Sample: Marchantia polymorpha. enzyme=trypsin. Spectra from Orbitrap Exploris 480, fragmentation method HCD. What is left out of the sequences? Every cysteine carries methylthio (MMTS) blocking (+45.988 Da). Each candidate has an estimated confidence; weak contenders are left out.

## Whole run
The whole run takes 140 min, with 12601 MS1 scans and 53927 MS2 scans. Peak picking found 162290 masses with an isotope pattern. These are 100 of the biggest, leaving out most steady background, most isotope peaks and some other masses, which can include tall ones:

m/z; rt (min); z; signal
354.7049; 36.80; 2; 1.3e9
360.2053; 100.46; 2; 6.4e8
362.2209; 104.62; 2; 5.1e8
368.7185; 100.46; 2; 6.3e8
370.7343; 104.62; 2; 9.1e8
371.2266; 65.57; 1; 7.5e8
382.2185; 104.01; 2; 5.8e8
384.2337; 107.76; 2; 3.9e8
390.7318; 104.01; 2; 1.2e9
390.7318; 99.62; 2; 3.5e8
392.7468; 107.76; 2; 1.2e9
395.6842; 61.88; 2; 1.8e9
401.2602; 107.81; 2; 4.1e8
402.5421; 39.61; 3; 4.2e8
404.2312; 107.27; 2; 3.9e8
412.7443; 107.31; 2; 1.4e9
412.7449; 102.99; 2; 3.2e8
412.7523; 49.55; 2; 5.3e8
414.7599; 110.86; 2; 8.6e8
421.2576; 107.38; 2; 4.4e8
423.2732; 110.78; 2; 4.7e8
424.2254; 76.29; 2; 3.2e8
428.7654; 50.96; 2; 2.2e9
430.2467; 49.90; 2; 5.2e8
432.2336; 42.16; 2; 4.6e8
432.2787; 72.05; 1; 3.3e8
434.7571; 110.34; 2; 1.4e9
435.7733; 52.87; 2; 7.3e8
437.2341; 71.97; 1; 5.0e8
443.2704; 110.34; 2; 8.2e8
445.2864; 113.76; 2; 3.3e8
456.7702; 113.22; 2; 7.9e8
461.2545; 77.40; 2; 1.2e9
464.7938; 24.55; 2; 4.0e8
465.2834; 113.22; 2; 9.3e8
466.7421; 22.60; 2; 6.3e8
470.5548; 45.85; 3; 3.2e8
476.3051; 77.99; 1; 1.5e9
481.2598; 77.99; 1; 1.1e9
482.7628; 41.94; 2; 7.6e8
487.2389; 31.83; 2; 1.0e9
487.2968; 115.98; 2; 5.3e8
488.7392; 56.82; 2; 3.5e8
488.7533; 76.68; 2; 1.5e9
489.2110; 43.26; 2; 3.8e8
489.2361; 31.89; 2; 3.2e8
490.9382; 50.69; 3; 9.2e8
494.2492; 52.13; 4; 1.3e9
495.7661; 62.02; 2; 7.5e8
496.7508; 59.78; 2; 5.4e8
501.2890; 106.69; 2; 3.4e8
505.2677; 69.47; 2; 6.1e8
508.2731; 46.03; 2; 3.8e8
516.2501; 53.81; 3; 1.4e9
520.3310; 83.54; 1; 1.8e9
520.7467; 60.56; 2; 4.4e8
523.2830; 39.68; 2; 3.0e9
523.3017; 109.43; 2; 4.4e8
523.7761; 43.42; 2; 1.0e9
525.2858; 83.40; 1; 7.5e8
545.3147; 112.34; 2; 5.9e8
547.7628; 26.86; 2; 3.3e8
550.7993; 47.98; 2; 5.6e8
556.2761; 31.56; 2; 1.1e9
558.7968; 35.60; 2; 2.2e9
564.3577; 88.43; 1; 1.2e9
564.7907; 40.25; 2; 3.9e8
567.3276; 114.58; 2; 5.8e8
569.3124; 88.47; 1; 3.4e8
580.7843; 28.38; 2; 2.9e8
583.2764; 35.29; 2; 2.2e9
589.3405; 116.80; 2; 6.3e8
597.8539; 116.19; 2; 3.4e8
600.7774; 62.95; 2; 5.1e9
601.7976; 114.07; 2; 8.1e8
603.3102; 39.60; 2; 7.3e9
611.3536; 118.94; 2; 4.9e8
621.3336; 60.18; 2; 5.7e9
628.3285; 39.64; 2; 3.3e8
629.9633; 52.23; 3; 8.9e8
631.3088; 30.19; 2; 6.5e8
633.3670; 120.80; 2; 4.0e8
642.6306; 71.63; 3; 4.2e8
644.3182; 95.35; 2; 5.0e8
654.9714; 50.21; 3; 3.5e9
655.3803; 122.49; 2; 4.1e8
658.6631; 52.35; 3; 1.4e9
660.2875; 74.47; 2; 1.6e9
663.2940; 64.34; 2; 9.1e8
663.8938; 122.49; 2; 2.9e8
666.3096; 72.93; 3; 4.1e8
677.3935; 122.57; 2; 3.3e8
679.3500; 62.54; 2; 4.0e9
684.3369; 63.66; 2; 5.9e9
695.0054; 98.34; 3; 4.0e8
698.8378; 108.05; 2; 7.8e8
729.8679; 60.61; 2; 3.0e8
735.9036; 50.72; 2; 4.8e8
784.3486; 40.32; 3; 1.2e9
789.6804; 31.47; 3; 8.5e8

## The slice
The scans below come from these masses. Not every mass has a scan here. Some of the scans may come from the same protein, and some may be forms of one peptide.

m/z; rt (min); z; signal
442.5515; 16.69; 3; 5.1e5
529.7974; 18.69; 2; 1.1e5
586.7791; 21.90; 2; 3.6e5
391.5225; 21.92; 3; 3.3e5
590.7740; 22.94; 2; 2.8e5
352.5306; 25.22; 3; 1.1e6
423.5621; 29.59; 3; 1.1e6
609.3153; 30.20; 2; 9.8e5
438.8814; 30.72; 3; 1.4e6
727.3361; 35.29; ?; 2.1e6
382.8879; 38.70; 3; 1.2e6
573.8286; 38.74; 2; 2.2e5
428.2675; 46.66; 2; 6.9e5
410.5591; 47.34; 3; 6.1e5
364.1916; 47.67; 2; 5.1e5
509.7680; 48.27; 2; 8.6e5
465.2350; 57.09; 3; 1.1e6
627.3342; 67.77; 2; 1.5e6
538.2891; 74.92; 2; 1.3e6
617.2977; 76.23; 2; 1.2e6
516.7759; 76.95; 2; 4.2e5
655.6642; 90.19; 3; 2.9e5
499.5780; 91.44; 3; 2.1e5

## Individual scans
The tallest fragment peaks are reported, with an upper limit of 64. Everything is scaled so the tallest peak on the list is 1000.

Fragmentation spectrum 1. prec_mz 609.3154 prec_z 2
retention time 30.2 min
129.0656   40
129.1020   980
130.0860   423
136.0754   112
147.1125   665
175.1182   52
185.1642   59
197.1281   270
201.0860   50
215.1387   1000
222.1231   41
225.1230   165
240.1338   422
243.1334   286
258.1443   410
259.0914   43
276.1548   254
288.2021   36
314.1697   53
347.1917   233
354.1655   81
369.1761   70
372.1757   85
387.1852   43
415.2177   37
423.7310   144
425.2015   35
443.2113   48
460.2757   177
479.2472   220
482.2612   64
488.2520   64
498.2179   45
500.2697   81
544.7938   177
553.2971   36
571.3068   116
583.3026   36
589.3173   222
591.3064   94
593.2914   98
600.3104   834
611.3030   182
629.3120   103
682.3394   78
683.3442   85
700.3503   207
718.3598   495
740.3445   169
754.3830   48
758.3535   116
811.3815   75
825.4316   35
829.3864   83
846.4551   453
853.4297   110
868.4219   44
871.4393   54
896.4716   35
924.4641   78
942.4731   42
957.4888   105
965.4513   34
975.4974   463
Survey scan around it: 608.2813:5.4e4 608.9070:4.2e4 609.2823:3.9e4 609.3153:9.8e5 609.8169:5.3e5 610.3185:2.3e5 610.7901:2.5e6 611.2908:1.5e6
Peak identities: y1 147.1125; y2 276.1548; y3 347.1917; y4 460.2757; y5 589.3173; y6 718.3598; y7 846.4551; y7^2+ 423.7310; y8 975.4974; y8^2+ 488.2520; y9^2+ 544.7938; b2 243.1334; b3 372.1757; b4 500.2697; b5 629.3120; b6 758.3535; b7 871.4393; b8 942.4731; y1-H2O 129.1020; y1-NH3 130.0860; y2-H2O 258.1443; y5-H2O 571.3068; y6-H2O 700.3503; y7-NH3^2+ 415.2177; y8-H2O 957.4888; y8-H2O^2+ 479.2472; b2-H2O 225.1230; b3-H2O 354.1655; b4-H2O 482.2612; b5-H2O 611.3030; b6-H2O 740.3445; b7-H2O 853.4297; b8-H2O 924.4641; a2 215.1387; precursor-H2O^2+ 600.3104; int AE 201.0860; int EE 259.0914; int ELA 314.1697; int EKE-H2O 369.1761; int EKE 387.1852; int EELA 443.2113
Ranked matches:
  ELEKEELAEK - 99%
Source protein: C2 domain-containing protein (AXG93_3810s1000, A0A176VE83)

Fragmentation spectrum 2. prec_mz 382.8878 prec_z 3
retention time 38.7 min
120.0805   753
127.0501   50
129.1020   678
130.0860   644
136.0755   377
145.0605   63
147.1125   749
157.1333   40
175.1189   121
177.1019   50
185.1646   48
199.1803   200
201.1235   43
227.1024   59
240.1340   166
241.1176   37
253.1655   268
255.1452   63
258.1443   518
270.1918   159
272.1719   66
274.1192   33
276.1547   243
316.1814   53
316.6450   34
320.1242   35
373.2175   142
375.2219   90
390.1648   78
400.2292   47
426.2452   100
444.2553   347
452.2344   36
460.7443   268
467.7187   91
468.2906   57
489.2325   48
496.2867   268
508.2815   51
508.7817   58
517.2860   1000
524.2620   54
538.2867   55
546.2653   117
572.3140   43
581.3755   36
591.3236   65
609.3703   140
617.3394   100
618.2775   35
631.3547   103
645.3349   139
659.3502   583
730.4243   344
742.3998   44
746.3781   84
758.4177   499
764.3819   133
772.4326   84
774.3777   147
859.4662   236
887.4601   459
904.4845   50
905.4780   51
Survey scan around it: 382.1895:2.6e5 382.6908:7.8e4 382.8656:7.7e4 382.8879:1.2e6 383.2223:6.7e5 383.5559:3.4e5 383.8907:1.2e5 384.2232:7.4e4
Peak identities: y1 147.1125; y2 276.1547; y3 375.2219; y4 538.2867; y6 764.3819; y7^2+ 460.7443; y8^2+ 517.2860; b5 609.3703; b6 772.4326; y1-H2O 129.1020; y1-NH3 130.0860; y2-H2O 258.1443; y7-NH3^2+ 452.2344; y8-H2O^2+ 508.2815; a2 199.1803; a5 581.3755; int PEY 390.1648; int PEYV 489.2325; int IRPE 496.2867; int RPEY 546.2653; int PEYVE 618.2775; immonium Y 136.0755; y8-H2O^2+ isotope 508.7817
Ranked matches:
  IIRPEYVEK - 99%
Source protein: TOG domain-containing protein (Mp_4g01070, A0AAF6B522)

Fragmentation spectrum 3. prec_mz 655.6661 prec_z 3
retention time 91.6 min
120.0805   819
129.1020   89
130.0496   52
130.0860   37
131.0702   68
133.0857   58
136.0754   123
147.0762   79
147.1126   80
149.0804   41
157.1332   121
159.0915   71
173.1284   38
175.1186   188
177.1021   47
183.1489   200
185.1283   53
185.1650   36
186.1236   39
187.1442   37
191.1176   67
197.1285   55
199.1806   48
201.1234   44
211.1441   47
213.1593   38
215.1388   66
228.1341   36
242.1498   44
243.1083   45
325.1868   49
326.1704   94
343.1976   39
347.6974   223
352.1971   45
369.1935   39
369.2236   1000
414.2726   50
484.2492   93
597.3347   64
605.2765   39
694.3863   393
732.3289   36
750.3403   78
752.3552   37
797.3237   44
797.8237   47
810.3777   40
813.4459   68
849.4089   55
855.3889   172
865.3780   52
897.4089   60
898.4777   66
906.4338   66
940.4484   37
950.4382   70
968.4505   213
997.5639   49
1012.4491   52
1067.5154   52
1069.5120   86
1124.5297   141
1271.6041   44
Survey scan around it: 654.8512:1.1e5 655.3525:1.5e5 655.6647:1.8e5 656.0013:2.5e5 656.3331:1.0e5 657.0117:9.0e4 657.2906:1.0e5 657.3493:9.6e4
Peak identities: y1 175.1186; y3 369.2236; y4 484.2492; y5 597.3347; y6 694.3863; y6^2+ 347.6974; y8 898.4777; b7 810.3777; b8 897.4089; b9 968.4505; b10 1067.5154; b11 1124.5297; b12 1271.6041; y3-NH3 352.1971; b9-H2O 950.4382; a2 191.1176; a9 940.4484; int PL-CO 183.1489; int PL 211.1441; int AVG 228.1341; int PID 326.1704; immonium F 120.0805
Ranked matches:
  FAPLHEDSAVGFPIDPPR - 99%
Source protein: Protein kinase domain-containing protein (Mp_3g16650, A0AAF6B1J6)

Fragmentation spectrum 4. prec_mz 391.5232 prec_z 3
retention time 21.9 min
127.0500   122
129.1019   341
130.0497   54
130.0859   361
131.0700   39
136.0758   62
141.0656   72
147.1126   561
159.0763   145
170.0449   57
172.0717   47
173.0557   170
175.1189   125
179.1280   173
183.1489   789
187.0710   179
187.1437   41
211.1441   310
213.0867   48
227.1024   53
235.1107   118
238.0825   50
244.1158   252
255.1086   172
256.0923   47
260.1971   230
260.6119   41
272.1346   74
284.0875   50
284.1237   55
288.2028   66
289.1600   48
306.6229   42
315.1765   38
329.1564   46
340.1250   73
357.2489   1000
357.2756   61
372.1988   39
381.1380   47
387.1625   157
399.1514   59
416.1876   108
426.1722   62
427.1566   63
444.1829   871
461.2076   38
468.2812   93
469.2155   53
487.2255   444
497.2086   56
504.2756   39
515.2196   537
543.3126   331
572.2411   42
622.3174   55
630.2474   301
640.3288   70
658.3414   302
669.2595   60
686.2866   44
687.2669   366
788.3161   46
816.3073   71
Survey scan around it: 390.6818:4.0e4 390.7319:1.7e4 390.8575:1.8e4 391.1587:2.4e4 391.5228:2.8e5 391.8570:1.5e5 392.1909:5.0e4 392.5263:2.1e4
Peak identities: y1 147.1126; y2 260.1971; y3 357.2489; y3^2+ 179.1280; y5 543.3126; y6 658.3414; b2 272.1346; b3 387.1625; b4 444.1829; b5 515.2196; b6 630.2474; b7 687.2669; b8 816.3073; y1-H2O 129.1019; y1-NH3 130.0859; y4-H2O 468.2812; y6-H2O 640.3288; b2-NH3 255.1086; b4-H2O 426.1722; b4-NH3 427.1566; b5-H2O 497.2086; b6-H2O^2+ 306.6229; b7-H2O 669.2595; a4 416.1876; a5 487.2255; a8 788.3161; int AD-CO 159.0763; int DG 173.0557; int PI-CO 183.1489; int AD 187.0710; int PI 211.1441; int EP 227.1024; int GEP 284.1237; int RDG 329.1564; int DGEP 399.1514
Ranked matches:
  DRDGADGEPIK - 99%
Source protein: Protein kinase domain-containing protein (Mp_3g16650, A0AAF6B1J6)

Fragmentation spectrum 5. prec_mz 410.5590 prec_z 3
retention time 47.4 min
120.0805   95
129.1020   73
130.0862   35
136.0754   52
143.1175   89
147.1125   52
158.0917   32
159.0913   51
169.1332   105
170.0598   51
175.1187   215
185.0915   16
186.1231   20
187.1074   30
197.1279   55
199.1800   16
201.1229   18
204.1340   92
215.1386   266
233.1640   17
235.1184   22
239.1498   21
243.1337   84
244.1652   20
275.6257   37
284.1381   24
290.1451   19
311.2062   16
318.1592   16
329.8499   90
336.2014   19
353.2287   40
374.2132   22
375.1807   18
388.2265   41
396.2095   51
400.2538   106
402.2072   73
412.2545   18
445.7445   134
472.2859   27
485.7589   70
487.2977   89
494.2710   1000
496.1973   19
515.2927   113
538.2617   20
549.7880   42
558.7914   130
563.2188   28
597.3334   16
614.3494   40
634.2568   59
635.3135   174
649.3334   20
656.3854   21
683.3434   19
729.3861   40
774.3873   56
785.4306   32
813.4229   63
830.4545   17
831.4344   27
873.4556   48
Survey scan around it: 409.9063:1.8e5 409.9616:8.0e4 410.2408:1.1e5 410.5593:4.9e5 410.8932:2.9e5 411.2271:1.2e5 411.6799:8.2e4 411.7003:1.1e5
Peak identities: y1 175.1187; y4 538.2617; y5 635.3135; y5^2+ 318.1592; y6^2+ 396.2095; y7^2+ 445.7445; y8^2+ 494.2710; y8^3+ 329.8499; y9^2+ 558.7914; b2 243.1337; y1-NH3 158.0917; y6-NH3 774.3873; y7-NH3 873.4556; y8-NH3^2+ 485.7589; y9-H2O^2+ 549.7880; a2 215.1386; int PV-CO 169.1332; int PS 185.0915; int PV 197.1279; int PVR 353.2287; immonium F 120.0805
Ranked matches:
  IEPVRPSFER - 99%
Source protein: TOG domain-containing protein (Mp_4g01070, A0AAF6B522)

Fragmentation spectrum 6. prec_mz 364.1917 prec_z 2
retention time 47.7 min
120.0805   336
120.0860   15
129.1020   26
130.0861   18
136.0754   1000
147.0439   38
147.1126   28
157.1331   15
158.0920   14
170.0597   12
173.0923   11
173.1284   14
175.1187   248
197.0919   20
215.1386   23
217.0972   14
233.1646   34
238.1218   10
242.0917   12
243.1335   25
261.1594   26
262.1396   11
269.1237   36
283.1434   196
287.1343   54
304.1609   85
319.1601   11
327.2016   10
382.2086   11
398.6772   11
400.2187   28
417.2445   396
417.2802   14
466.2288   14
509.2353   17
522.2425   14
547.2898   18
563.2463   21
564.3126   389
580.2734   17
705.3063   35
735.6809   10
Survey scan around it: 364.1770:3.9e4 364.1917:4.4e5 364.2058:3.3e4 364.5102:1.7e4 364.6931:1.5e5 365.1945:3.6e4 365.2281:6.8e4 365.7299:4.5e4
Peak identities: no assignments
Ranked matches: none found

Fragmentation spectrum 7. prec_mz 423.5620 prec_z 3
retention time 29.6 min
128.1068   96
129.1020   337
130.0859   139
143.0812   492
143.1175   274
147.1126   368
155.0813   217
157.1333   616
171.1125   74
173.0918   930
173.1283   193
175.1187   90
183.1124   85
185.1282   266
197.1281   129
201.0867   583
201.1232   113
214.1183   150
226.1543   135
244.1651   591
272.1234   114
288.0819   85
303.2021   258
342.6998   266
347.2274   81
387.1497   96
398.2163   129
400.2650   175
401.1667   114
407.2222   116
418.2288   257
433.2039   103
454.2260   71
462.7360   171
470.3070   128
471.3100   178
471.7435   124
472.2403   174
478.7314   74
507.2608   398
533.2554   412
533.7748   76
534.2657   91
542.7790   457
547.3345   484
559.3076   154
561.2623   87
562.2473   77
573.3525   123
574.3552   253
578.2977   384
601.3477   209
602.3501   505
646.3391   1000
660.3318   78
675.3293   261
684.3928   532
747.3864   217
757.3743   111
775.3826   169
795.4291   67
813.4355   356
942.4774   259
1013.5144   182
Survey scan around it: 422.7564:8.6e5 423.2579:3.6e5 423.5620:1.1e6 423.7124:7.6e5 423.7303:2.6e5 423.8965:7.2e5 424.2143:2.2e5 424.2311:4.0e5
Peak identities: y1 147.1126; y2 244.1651; y3 400.2650; y4 547.3345; y5 684.3928; y5^2+ 342.6998; y6 813.4355; y6^2+ 407.2222; y7 942.4774; y7^2+ 471.7435; y8 1013.5144; y8^2+ 507.2608; y9^2+ 542.7790; y10^2+ 578.2977; b2 185.1282; y1-H2O 129.1020; y1-NH3 130.0859; y2-H2O 226.1543; y6-H2O 795.4291; y6-H2O^2+ 398.2163; y7-H2O^2+ 462.7360; y9-H2O^2+ 533.7748; y9-NH3^2+ 534.2657; a2 157.1333; int AA 143.0812; int AE-CO 173.0918; int AE 201.0867; int AAA 214.1183; int AAE 272.1234; int AAEE 401.1667
Ranked matches:
  LAAAEEHFRPK - 99%
Source protein: Low-temperature-induced 65 kDa protein (AXG93_1921s1000, A0A176WLX3)

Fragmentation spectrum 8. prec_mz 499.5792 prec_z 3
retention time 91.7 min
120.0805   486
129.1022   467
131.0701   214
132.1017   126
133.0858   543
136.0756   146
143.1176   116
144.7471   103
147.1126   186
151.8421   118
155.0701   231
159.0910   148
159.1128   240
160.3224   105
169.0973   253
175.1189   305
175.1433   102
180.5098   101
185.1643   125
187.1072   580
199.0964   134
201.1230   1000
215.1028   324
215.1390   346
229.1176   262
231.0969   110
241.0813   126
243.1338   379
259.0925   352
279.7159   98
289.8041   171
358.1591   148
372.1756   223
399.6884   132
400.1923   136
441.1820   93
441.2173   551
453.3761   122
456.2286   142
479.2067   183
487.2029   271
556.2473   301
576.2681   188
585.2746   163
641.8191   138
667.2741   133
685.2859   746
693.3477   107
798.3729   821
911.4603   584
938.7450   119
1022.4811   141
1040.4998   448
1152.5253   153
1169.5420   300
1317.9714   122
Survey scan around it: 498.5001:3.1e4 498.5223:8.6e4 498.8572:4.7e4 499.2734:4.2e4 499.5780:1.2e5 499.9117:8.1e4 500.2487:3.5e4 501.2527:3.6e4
Peak identities: y1 175.1189; y3 441.2173; y4 556.2473; y5 685.2859; y6 798.3729; y6^2+ 399.6884; y7 911.4603; y7^2+ 456.2286; y8 1040.4998; y9 1169.5420; y9^2+ 585.2746; y10^2+ 641.8191; b2 215.1028; y5-H2O 667.2741; y8-H2O 1022.4811; y9-NH3 1152.5253; y9-H2O^2+ 576.2681; a2 187.1072; int DI-CO 201.1230; int IE-CO 215.1390; int DI 229.1176; int EE-CO 231.0969; int EE-H2O 241.0813; int IE 243.1338; int EE 259.0925; int DIE 358.1591; int IEE 372.1756; int DIEE 487.2029; y6^2+ isotope 400.1923
Ranked matches:
  VDIEELLEDHER - 99%
Source protein: Protein kinase domain-containing protein (Mp_3g16650, A0AAF6B1J6)

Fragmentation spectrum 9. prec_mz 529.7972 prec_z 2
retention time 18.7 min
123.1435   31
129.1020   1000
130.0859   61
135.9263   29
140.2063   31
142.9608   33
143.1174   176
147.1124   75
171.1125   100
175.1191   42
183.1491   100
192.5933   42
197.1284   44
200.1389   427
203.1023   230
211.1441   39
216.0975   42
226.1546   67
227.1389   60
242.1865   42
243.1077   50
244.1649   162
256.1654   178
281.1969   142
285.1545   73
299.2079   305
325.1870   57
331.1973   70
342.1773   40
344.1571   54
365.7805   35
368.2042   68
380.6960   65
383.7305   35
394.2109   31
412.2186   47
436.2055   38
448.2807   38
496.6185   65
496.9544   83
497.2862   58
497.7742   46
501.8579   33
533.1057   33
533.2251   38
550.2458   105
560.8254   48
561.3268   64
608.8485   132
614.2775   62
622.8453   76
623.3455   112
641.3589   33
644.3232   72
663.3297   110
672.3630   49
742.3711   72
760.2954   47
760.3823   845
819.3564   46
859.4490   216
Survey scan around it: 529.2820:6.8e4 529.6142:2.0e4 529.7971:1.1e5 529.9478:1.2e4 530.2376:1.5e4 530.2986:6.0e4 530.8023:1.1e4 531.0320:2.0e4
Peak identities: y1 147.1124; y4 436.2055; y5 550.2458; y6 663.3297; y7 760.3823; y7^2+ 380.6960; y8 859.4490; b2 200.1389; b3 299.2079; y1-H2O 129.1020; y1-NH3 130.0859; y7-H2O 742.3711; b3-H2O 281.1969; int PLN 325.1870; int PLNS 412.2186; int PLNSSD 614.2775
Ranked matches:
  AKVPLNSSDK - 99%
Source protein: SM/Sec1-family protein (Mp_4g15500, A0AAF6BA78)

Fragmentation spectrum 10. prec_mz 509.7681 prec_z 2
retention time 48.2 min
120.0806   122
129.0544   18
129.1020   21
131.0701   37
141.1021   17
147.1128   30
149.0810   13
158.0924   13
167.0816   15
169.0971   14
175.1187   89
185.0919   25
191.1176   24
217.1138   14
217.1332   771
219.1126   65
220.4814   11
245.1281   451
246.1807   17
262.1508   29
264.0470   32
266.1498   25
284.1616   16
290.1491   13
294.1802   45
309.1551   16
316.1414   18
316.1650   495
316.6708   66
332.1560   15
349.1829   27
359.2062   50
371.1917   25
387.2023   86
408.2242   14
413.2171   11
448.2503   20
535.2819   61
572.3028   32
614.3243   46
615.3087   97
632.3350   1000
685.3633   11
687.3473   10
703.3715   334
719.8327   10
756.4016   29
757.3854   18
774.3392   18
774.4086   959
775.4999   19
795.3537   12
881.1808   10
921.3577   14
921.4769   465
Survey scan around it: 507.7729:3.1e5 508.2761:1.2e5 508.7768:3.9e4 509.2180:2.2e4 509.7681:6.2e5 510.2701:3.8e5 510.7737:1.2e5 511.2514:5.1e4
Peak identities: y1 175.1187; y2 262.1508; y3 349.1829; y4 448.2503; y5 535.2819; y6 632.3350; y6^2+ 316.6708; y7 703.3715; y8 774.4086; y9 921.4769; b2 245.1281; b3 316.1650; b4 387.2023; b8 757.3854; y1-NH3 158.0924; y3-NH3 332.1560; y6-H2O 614.3243; y6-NH3 615.3087; y7-H2O 685.3633; y8-H2O 756.4016; a2 217.1332; a4 359.2062; int AP-CO 141.1021; int PS-H2O 167.0816; int AP 169.0971; int PS 185.0919; int FA-CO 191.1176; int FA 219.1126; int PSV-H2O 266.1498; int PSV 284.1616; int FAA 290.1491; int PSVS 371.1917; immonium F 120.0806
Ranked matches:
  PFAAPSVSSR - 99%
Source protein: Protein kinase domain-containing protein (Mp_3g16650, A0AAF6B1J6)

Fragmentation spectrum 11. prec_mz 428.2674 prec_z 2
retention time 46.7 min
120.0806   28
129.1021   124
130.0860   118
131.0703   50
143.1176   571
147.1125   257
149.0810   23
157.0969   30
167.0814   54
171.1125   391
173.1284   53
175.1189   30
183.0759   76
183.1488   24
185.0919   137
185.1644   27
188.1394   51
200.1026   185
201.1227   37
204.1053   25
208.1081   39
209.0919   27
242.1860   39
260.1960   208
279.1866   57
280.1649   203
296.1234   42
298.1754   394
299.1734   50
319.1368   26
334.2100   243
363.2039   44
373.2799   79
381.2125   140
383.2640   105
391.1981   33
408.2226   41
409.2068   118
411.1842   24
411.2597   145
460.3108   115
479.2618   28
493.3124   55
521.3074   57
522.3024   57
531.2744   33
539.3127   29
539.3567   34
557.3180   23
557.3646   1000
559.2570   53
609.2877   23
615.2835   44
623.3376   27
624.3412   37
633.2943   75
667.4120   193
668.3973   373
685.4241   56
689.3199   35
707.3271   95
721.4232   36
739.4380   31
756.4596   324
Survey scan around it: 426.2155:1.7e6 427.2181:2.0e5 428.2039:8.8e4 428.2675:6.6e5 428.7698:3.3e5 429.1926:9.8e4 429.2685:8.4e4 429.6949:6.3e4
Peak identities: y1 147.1125; y2 260.1960; y3 373.2799; y4 460.3108; y5 557.3646; y5^2+ 279.1866; y6 685.4241; y7 756.4596; b2 171.1125; b3 299.1734; y1-H2O 129.1021; y1-NH3 130.0860; y2-H2O 242.1860; y5-H2O 539.3567; y6-H2O 667.4120; y6-NH3 668.3973; y6-H2O^2+ 334.2100; y7-NH3 739.4380; a2 143.1176; int PS-CO 157.0969; int PS-H2O 167.0814; int SL-CO 173.1284; int PS 185.0919; int AQ 200.1026; int SL 201.1227; int PSL-H2O 280.1649; int PSL 298.1754; int PSLL 411.2597
Ranked matches:
  VAQPSLLK - 99%
Source protein: SM/Sec1-family protein (Mp_4g15500, A0AAF6BA78)

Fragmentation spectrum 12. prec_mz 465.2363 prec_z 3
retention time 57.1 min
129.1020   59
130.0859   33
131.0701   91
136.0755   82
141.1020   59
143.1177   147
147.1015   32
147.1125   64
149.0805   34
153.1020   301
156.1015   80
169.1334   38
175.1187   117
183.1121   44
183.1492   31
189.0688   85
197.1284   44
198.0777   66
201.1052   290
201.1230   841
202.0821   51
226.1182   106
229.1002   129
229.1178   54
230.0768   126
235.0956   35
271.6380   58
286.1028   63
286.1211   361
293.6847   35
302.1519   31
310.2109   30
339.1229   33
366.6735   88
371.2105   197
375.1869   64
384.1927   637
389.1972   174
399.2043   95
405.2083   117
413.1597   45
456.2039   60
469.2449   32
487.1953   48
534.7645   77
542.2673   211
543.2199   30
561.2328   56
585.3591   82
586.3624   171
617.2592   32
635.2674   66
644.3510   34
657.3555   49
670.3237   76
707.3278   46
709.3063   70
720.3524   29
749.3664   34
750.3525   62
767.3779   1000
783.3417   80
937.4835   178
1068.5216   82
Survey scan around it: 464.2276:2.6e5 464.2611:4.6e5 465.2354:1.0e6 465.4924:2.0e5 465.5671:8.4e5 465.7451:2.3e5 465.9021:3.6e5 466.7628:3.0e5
Peak identities: y1 175.1187; y3 405.2083; y4 542.2673; y4^2+ 271.6380; y5 670.3237; y6 767.3779; y6^2+ 384.1927; y8 937.4835; y8^2+ 469.2449; y9 1068.5216; y9^2+ 534.7645; y10^3+ 389.1972; b2 229.1178; y6-H2O 749.3664; y6-NH3 750.3525; y6-H2O^2+ 375.1869; a2 201.1230; int MG 189.0688; int PM-CO 201.1052; int PQ 226.1182; int PM 229.1002; int PMG 286.1211; int MGI 302.1519; int IPMG 399.2043
Ranked matches:
  DIPMGIPQHTER - 90%
Source protein: Protein kinase domain-containing protein (Mp_3g16650, A0AAF6B1J6)

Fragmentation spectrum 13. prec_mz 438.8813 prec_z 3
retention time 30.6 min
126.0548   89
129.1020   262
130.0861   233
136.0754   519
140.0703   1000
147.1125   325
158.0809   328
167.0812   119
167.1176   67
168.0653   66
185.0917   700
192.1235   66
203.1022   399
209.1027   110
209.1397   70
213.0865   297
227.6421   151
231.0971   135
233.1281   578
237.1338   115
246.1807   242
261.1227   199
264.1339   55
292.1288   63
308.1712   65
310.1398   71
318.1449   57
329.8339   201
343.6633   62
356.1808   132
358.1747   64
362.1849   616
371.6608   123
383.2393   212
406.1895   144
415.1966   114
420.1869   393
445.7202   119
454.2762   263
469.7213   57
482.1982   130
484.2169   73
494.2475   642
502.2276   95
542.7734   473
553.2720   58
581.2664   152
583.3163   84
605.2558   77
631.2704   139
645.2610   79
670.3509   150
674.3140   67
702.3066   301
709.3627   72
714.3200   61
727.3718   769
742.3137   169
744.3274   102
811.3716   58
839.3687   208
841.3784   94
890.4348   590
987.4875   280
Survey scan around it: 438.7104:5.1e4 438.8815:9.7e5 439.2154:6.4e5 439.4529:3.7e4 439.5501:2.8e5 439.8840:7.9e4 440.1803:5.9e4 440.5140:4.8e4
Peak identities: y1 147.1125; y2 246.1807; y3 383.2393; y3^2+ 192.1235; y4 454.2762; y4^2+ 227.6421; y5 583.3163; y6 670.3509; y7 727.3718; y8 890.4348; y8^2+ 445.7202; y9 987.4875; y9^2+ 494.2475; y9^3+ 329.8339; y10^2+ 542.7734; y10^3+ 362.1849; b2 231.0971; y1-H2O 129.1020; y1-NH3 130.0861; y7-H2O 709.3627; b2-H2O 213.0865; b3-H2O 310.1398; a2 203.1022; int AH 209.1027; int HV-CO 209.1397; int PY-CO 233.1281; int HV 237.1338; int PY 261.1227; int AHV 308.1712; int PYG 318.1449; int PPY 358.1747; int PPYG 415.1966; int PPYGS 502.2276; int PYGSEA 605.2558; int PPYGSE 631.2704; immonium Y 136.0754
Ranked matches:
  ETPPYGSEAHVK - 99%
Source protein: Protein kinase domain-containing protein (Mp_3g16650, A0AAF6B1J6)

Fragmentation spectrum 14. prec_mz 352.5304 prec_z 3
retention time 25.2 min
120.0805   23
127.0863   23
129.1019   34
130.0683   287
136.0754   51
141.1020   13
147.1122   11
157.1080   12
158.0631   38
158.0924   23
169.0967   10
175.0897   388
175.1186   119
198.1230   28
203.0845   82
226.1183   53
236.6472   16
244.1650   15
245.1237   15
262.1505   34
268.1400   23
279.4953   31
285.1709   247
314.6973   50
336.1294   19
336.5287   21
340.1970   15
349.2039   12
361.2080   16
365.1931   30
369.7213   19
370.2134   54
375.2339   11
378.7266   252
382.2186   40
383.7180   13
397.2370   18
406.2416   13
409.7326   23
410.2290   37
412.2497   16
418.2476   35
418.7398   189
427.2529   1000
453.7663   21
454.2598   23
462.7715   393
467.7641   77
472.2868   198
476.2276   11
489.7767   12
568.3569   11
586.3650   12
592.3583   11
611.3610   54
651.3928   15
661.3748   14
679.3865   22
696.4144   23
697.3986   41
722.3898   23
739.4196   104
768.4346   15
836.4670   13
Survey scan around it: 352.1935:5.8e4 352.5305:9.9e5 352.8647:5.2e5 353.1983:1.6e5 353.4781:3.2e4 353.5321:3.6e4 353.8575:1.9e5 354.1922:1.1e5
Peak identities: y1 175.1186; y2 262.1505; y3 375.2339; y4 472.2868; y4^2+ 236.6472; y5^2+ 314.6973; y6^2+ 378.7266; y7^2+ 427.2529; y7^3+ 285.1709; y8^2+ 462.7715; b2 203.0845; y1-H2O 157.1080; y1-NH3 158.0924; y2-NH3 245.1237; y5-NH3 611.3610; y6-NH3 739.4196; y6-H2O^2+ 369.7213; y6-NH3^2+ 370.2134; y7-NH3 836.4670; y7-H2O^2+ 418.2476; y7-NH3^2+ 418.7398; y8-H2O^2+ 453.7663; y8-NH3^2+ 454.2598; a2 175.0897; int AP-CO 141.1020; int AP 169.0967; int PQ-CO 198.1230; int PQ 226.1183; int PQR 382.2186; int PQRPL 592.3583; int PQRPLS 679.3865
Ranked matches:
  MAPQRPLSR - 99%
Source protein: Protein kinase domain-containing protein (Mp_3g16650, A0AAF6B1J6)

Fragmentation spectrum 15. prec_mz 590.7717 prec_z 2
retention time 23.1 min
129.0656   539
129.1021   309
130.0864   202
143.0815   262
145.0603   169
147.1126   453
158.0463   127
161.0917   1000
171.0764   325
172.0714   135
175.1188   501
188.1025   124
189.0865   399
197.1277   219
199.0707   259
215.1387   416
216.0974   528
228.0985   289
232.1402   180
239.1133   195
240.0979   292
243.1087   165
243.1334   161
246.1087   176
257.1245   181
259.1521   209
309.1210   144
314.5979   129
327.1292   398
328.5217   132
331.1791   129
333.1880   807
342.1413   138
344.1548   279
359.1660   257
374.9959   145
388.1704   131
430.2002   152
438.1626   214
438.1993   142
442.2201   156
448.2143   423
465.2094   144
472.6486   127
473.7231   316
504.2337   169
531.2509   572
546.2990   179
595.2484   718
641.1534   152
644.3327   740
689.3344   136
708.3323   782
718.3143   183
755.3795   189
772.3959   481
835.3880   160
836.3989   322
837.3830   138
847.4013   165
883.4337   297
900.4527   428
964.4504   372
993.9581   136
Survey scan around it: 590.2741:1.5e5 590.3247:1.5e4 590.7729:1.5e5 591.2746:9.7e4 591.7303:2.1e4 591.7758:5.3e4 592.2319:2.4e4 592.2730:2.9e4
Peak identities: no assignments
Ranked matches: no confident match

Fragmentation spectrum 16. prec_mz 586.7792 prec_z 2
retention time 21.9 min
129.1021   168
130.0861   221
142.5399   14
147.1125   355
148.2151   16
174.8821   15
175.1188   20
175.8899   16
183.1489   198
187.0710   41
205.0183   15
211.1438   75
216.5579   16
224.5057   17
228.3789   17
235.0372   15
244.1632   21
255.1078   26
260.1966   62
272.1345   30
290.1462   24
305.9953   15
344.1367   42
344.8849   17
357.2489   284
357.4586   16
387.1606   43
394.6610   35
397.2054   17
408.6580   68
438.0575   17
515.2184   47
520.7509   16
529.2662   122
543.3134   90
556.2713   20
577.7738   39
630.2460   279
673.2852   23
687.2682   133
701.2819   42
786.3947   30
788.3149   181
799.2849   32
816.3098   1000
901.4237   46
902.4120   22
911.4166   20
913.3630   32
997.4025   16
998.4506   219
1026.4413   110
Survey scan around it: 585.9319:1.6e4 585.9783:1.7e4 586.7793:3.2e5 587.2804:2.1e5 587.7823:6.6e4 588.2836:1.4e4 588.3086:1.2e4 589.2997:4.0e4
Same neutral mass as scan 4, in a different charge state and at about the same time. Recurring here: scan 4's b5, b6, b7, b8, y1, y2, y3 and y5.
Peak identities: y1 147.1125; y2 260.1966; y3 357.2489; y5 543.3134; y8 786.3947; y9 901.4237; y10^2+ 529.2662; b2 272.1345; b3 387.1606; b5 515.2184; b6 630.2460; b7 687.2682; b7^2+ 344.1367; b8 816.3098; b8^2+ 408.6580; b9 913.3630; b10 1026.4413; y1-H2O 129.1021; y1-NH3 130.0861; y10-NH3^2+ 520.7509; b2-NH3 255.1078; b8-NH3 799.2849; a8 788.3149; a10 998.4506; precursor-H2O^2+ 577.7738; int PI-CO 183.1489; int AD 187.0710; int PI 211.1438; int GEPI 397.2054
Ranked matches:
  DRDGADGEPIK - 99%
Source protein: Protein kinase domain-containing protein (Mp_3g16650, A0AAF6B1J6)

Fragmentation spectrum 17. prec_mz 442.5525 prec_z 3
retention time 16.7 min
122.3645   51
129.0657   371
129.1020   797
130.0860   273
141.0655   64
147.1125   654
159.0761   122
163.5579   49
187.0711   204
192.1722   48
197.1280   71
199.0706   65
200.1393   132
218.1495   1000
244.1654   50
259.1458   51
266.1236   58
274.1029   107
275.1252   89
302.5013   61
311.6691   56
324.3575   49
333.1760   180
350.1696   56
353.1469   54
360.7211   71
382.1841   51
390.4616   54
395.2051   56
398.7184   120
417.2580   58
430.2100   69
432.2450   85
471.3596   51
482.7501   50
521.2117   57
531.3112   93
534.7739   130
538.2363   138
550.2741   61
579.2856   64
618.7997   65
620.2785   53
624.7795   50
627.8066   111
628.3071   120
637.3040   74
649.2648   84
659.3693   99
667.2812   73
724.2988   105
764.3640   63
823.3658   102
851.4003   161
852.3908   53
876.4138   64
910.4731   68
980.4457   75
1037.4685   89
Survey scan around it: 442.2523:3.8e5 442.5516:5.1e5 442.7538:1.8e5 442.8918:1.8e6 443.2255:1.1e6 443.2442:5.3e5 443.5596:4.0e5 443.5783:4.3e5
Peak identities: y1 147.1125; y2 218.1495; y3 333.1760; y4 432.2450; y5 531.3112; y6 659.3693; y7^2+ 398.7184; y8 910.4731; y10^2+ 534.7739; y12^2+ 627.8066; b2 129.0657; b7 667.2812; y1-H2O 129.1020; y1-NH3 130.0860; y2-H2O 200.1393; y9-NH3^2+ 482.7501; y12-H2O^2+ 618.7997; b7-H2O 649.2648; int SA-H2O 141.0655; int SA 159.0761; int GE 187.0711; int HQ 266.1236; int GES 274.1029; y12^2+ isotope 628.3071
Ranked matches:
  AGESANHQVVDAK - 99%
Source protein: BHLH domain-containing protein (AXG93_2535s1030, A0A176WSC2)

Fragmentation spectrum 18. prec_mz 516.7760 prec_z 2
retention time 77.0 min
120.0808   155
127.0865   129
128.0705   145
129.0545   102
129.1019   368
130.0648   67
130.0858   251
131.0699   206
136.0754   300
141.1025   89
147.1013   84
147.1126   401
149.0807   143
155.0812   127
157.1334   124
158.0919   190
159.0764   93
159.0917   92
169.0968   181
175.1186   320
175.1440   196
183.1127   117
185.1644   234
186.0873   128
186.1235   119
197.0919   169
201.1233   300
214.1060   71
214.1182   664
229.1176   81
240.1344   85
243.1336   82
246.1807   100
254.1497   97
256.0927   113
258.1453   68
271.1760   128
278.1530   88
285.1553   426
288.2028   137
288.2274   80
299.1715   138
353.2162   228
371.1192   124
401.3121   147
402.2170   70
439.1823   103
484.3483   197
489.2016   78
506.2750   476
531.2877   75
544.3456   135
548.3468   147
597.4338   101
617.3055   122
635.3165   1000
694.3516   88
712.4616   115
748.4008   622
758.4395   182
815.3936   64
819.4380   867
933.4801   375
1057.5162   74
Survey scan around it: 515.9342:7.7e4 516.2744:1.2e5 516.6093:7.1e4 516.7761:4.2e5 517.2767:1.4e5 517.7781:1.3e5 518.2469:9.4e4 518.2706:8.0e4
Peak identities: y1 175.1186; y2 288.2028; y4 506.2750; y5 635.3165; y6 748.4008; y7 819.4380; y8 933.4801; b2 214.1182; b3 285.1553; y1-NH3 158.0919; y2-NH3 271.1760; y3-NH3 402.2170; y5-H2O 617.3055; b2-NH3 197.0919; a2 186.1235; int NA 186.0873; int IE 243.1336; int NAI 299.1715
Ranked matches:
  VNAIESMLR - 99%
Source protein: TOG domain-containing protein (Mp_4g01070, A0AAF6B522)

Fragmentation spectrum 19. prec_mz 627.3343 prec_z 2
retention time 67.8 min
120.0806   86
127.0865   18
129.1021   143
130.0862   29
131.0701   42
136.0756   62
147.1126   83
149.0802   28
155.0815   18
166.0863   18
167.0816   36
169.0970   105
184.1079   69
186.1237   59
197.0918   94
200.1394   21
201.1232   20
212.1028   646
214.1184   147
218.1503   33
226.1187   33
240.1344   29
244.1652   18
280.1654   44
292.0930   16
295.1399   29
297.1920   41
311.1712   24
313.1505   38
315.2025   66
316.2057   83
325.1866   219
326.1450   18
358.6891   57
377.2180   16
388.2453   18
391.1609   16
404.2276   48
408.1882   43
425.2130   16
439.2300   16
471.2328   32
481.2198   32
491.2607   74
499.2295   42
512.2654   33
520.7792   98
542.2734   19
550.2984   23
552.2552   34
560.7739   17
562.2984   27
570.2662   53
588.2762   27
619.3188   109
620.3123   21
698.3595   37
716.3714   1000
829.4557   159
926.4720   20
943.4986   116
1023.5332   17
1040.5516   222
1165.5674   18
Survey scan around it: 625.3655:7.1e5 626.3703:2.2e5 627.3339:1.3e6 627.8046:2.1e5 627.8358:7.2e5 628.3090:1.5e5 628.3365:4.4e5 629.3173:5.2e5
Peak identities: y1 147.1126; y2 218.1503; y3 404.2276; y4 491.2607; y5 562.2984; y6 619.3188; y7 716.3714; y7^2+ 358.6891; y8 829.4557; y9 943.4986; y10 1040.5516; y10^2+ 520.7792; b2 214.1184; b3 311.1712; b4 425.2130; y1-H2O 129.1021; y1-NH3 130.0862; y2-H2O 200.1394; y2-NH3 201.1232; y7-H2O 698.3595; y9-NH3 926.4720; y10-NH3 1023.5332; y10-NH3^2+ 512.2654; b2-NH3 197.0918; b4-NH3 408.1882; a2 186.1237; int PG-CO 127.0865; int PG 155.0815; int NP-CO 184.1079; int NP 212.1028; int PGA 226.1187; int PGAS 313.1505; int PNL 325.1866; int NPN 326.1450; int NPNL 439.2300; int PGASW 499.2295; int PNLPGA 550.2984; int PGASWA 570.2662
Ranked matches:
  VNPNLPGASWAK - 99%
Source protein: Protein kinase domain-containing protein (Mp_3g16650, A0AAF6B1J6)

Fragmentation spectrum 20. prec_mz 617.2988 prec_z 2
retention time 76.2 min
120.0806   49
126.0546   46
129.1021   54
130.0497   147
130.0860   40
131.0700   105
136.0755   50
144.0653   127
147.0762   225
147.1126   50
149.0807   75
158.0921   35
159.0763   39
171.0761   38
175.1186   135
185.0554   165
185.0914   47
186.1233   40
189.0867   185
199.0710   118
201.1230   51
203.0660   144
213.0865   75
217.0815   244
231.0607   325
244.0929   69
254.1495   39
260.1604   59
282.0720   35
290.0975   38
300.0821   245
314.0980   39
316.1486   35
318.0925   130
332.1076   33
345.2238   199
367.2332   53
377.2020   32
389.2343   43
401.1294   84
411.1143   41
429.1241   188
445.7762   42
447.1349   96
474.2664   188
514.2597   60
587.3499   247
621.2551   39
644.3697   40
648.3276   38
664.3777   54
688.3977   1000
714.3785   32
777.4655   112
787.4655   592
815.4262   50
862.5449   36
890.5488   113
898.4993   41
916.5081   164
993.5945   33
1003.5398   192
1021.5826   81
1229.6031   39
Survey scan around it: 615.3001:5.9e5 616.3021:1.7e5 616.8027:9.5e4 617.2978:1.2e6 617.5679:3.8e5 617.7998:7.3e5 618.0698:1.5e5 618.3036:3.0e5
Peak identities: y1 175.1186; y3 345.2238; y4 474.2664; y5 587.3499; y6 688.3977; y7 787.4655; y8 916.5081; y9 1003.5398; b2 231.0607; b3 318.0925; b4 447.1349; y1-NH3 158.0921; y8-H2O 898.4993; b3-H2O 300.0821; b4-H2O 429.1241; a2 203.0660; a3 290.0975; int SE-CO 189.0867; int SE-H2O 199.0710; int VT 201.1230; int SE 217.0815; int DSE-H2O 314.0980; int SEV 316.1486; int DSE 332.1076
Ranked matches:
  DDSEVTLEGLR - 99%
Source protein: Low-temperature-induced 65 kDa protein (AXG93_1921s1000, A0A176WLX3)

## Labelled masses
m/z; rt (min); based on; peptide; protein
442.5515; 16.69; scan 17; AGESANHQVVDAK; BHLH domain-containing protein (A0A176WSC2)
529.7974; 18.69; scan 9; AKVPLNSSDK; SM/Sec1-family protein (A0AAF6BA78)
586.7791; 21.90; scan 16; DRDGADGEPIK; Protein kinase domain-containing protein (A0AAF6B1J6)
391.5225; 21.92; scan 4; DRDGADGEPIK; Protein kinase domain-containing protein (A0AAF6B1J6)
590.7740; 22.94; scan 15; unknown; -
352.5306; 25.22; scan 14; MAPQRPLSR; Protein kinase domain-containing protein (A0AAF6B1J6)
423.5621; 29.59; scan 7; LAAAEEHFRPK; Low-temperature-induced 65 kDa protein (A0A176WLX3)
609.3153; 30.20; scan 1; ELEKEELAEK; C2 domain-containing protein (A0A176VE83)
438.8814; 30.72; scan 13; ETPPYGSEAHVK; Protein kinase domain-containing protein (A0AAF6B1J6)
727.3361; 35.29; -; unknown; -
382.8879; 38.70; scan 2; IIRPEYVEK; TOG domain-containing protein (A0AAF6B522)
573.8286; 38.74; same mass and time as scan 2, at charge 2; IIRPEYVEK; TOG domain-containing protein (A0AAF6B522)
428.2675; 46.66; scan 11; VAQPSLLK; SM/Sec1-family protein (A0AAF6BA78)
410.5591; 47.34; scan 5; IEPVRPSFER; TOG domain-containing protein (A0AAF6B522)
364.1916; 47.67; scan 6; unknown; -
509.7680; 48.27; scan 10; PFAAPSVSSR; Protein kinase domain-containing protein (A0AAF6B1J6)
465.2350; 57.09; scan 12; DIPMGIPQHTER; Protein kinase domain-containing protein (A0AAF6B1J6)
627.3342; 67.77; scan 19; VNPNLPGASWAK; Protein kinase domain-containing protein (A0AAF6B1J6)
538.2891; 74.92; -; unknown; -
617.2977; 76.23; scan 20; DDSEVTLEGLR; Low-temperature-induced 65 kDa protein (A0A176WLX3)
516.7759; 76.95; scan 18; VNAIESMLR; TOG domain-containing protein (A0AAF6B522)
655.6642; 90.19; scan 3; FAPLHEDSAVGFPIDPPR; Protein kinase domain-containing protein (A0AAF6B1J6)
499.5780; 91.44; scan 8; VDIEELLEDHER; Protein kinase domain-containing protein (A0AAF6B1J6)

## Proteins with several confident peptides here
- Scans 2, 5 and 18: 3 peptides of TOG domain-containing protein (Mp_4g01070, A0AAF6B522). These scans cover residues 218-227, 618-626 and 795-803 of its 1564 residues.
- Scans 3, 4, 8, 10, 12, 13, 14, 16 and 19: 8 peptides of Protein kinase domain-containing protein (Mp_3g16650, A0AAF6B1J6). These scans cover residues 511-528, 547-556, 563-574, 583-591, 640-650, 711-722, 738-749 and 833-844 of its 848 residues.
- Scans 7 and 20: 2 peptides of Low-temperature-induced 65 kDa protein (AXG93_1921s1000, A0A176WLX3). These scans cover residues 84-94 and 234-244 of its 321 residues.
- Scans 9 and 11: 2 peptides of SM/Sec1-family protein (Mp_4g15500, A0AAF6BA78). These scans cover residues 51-58 and 280-289 of its 606 residues.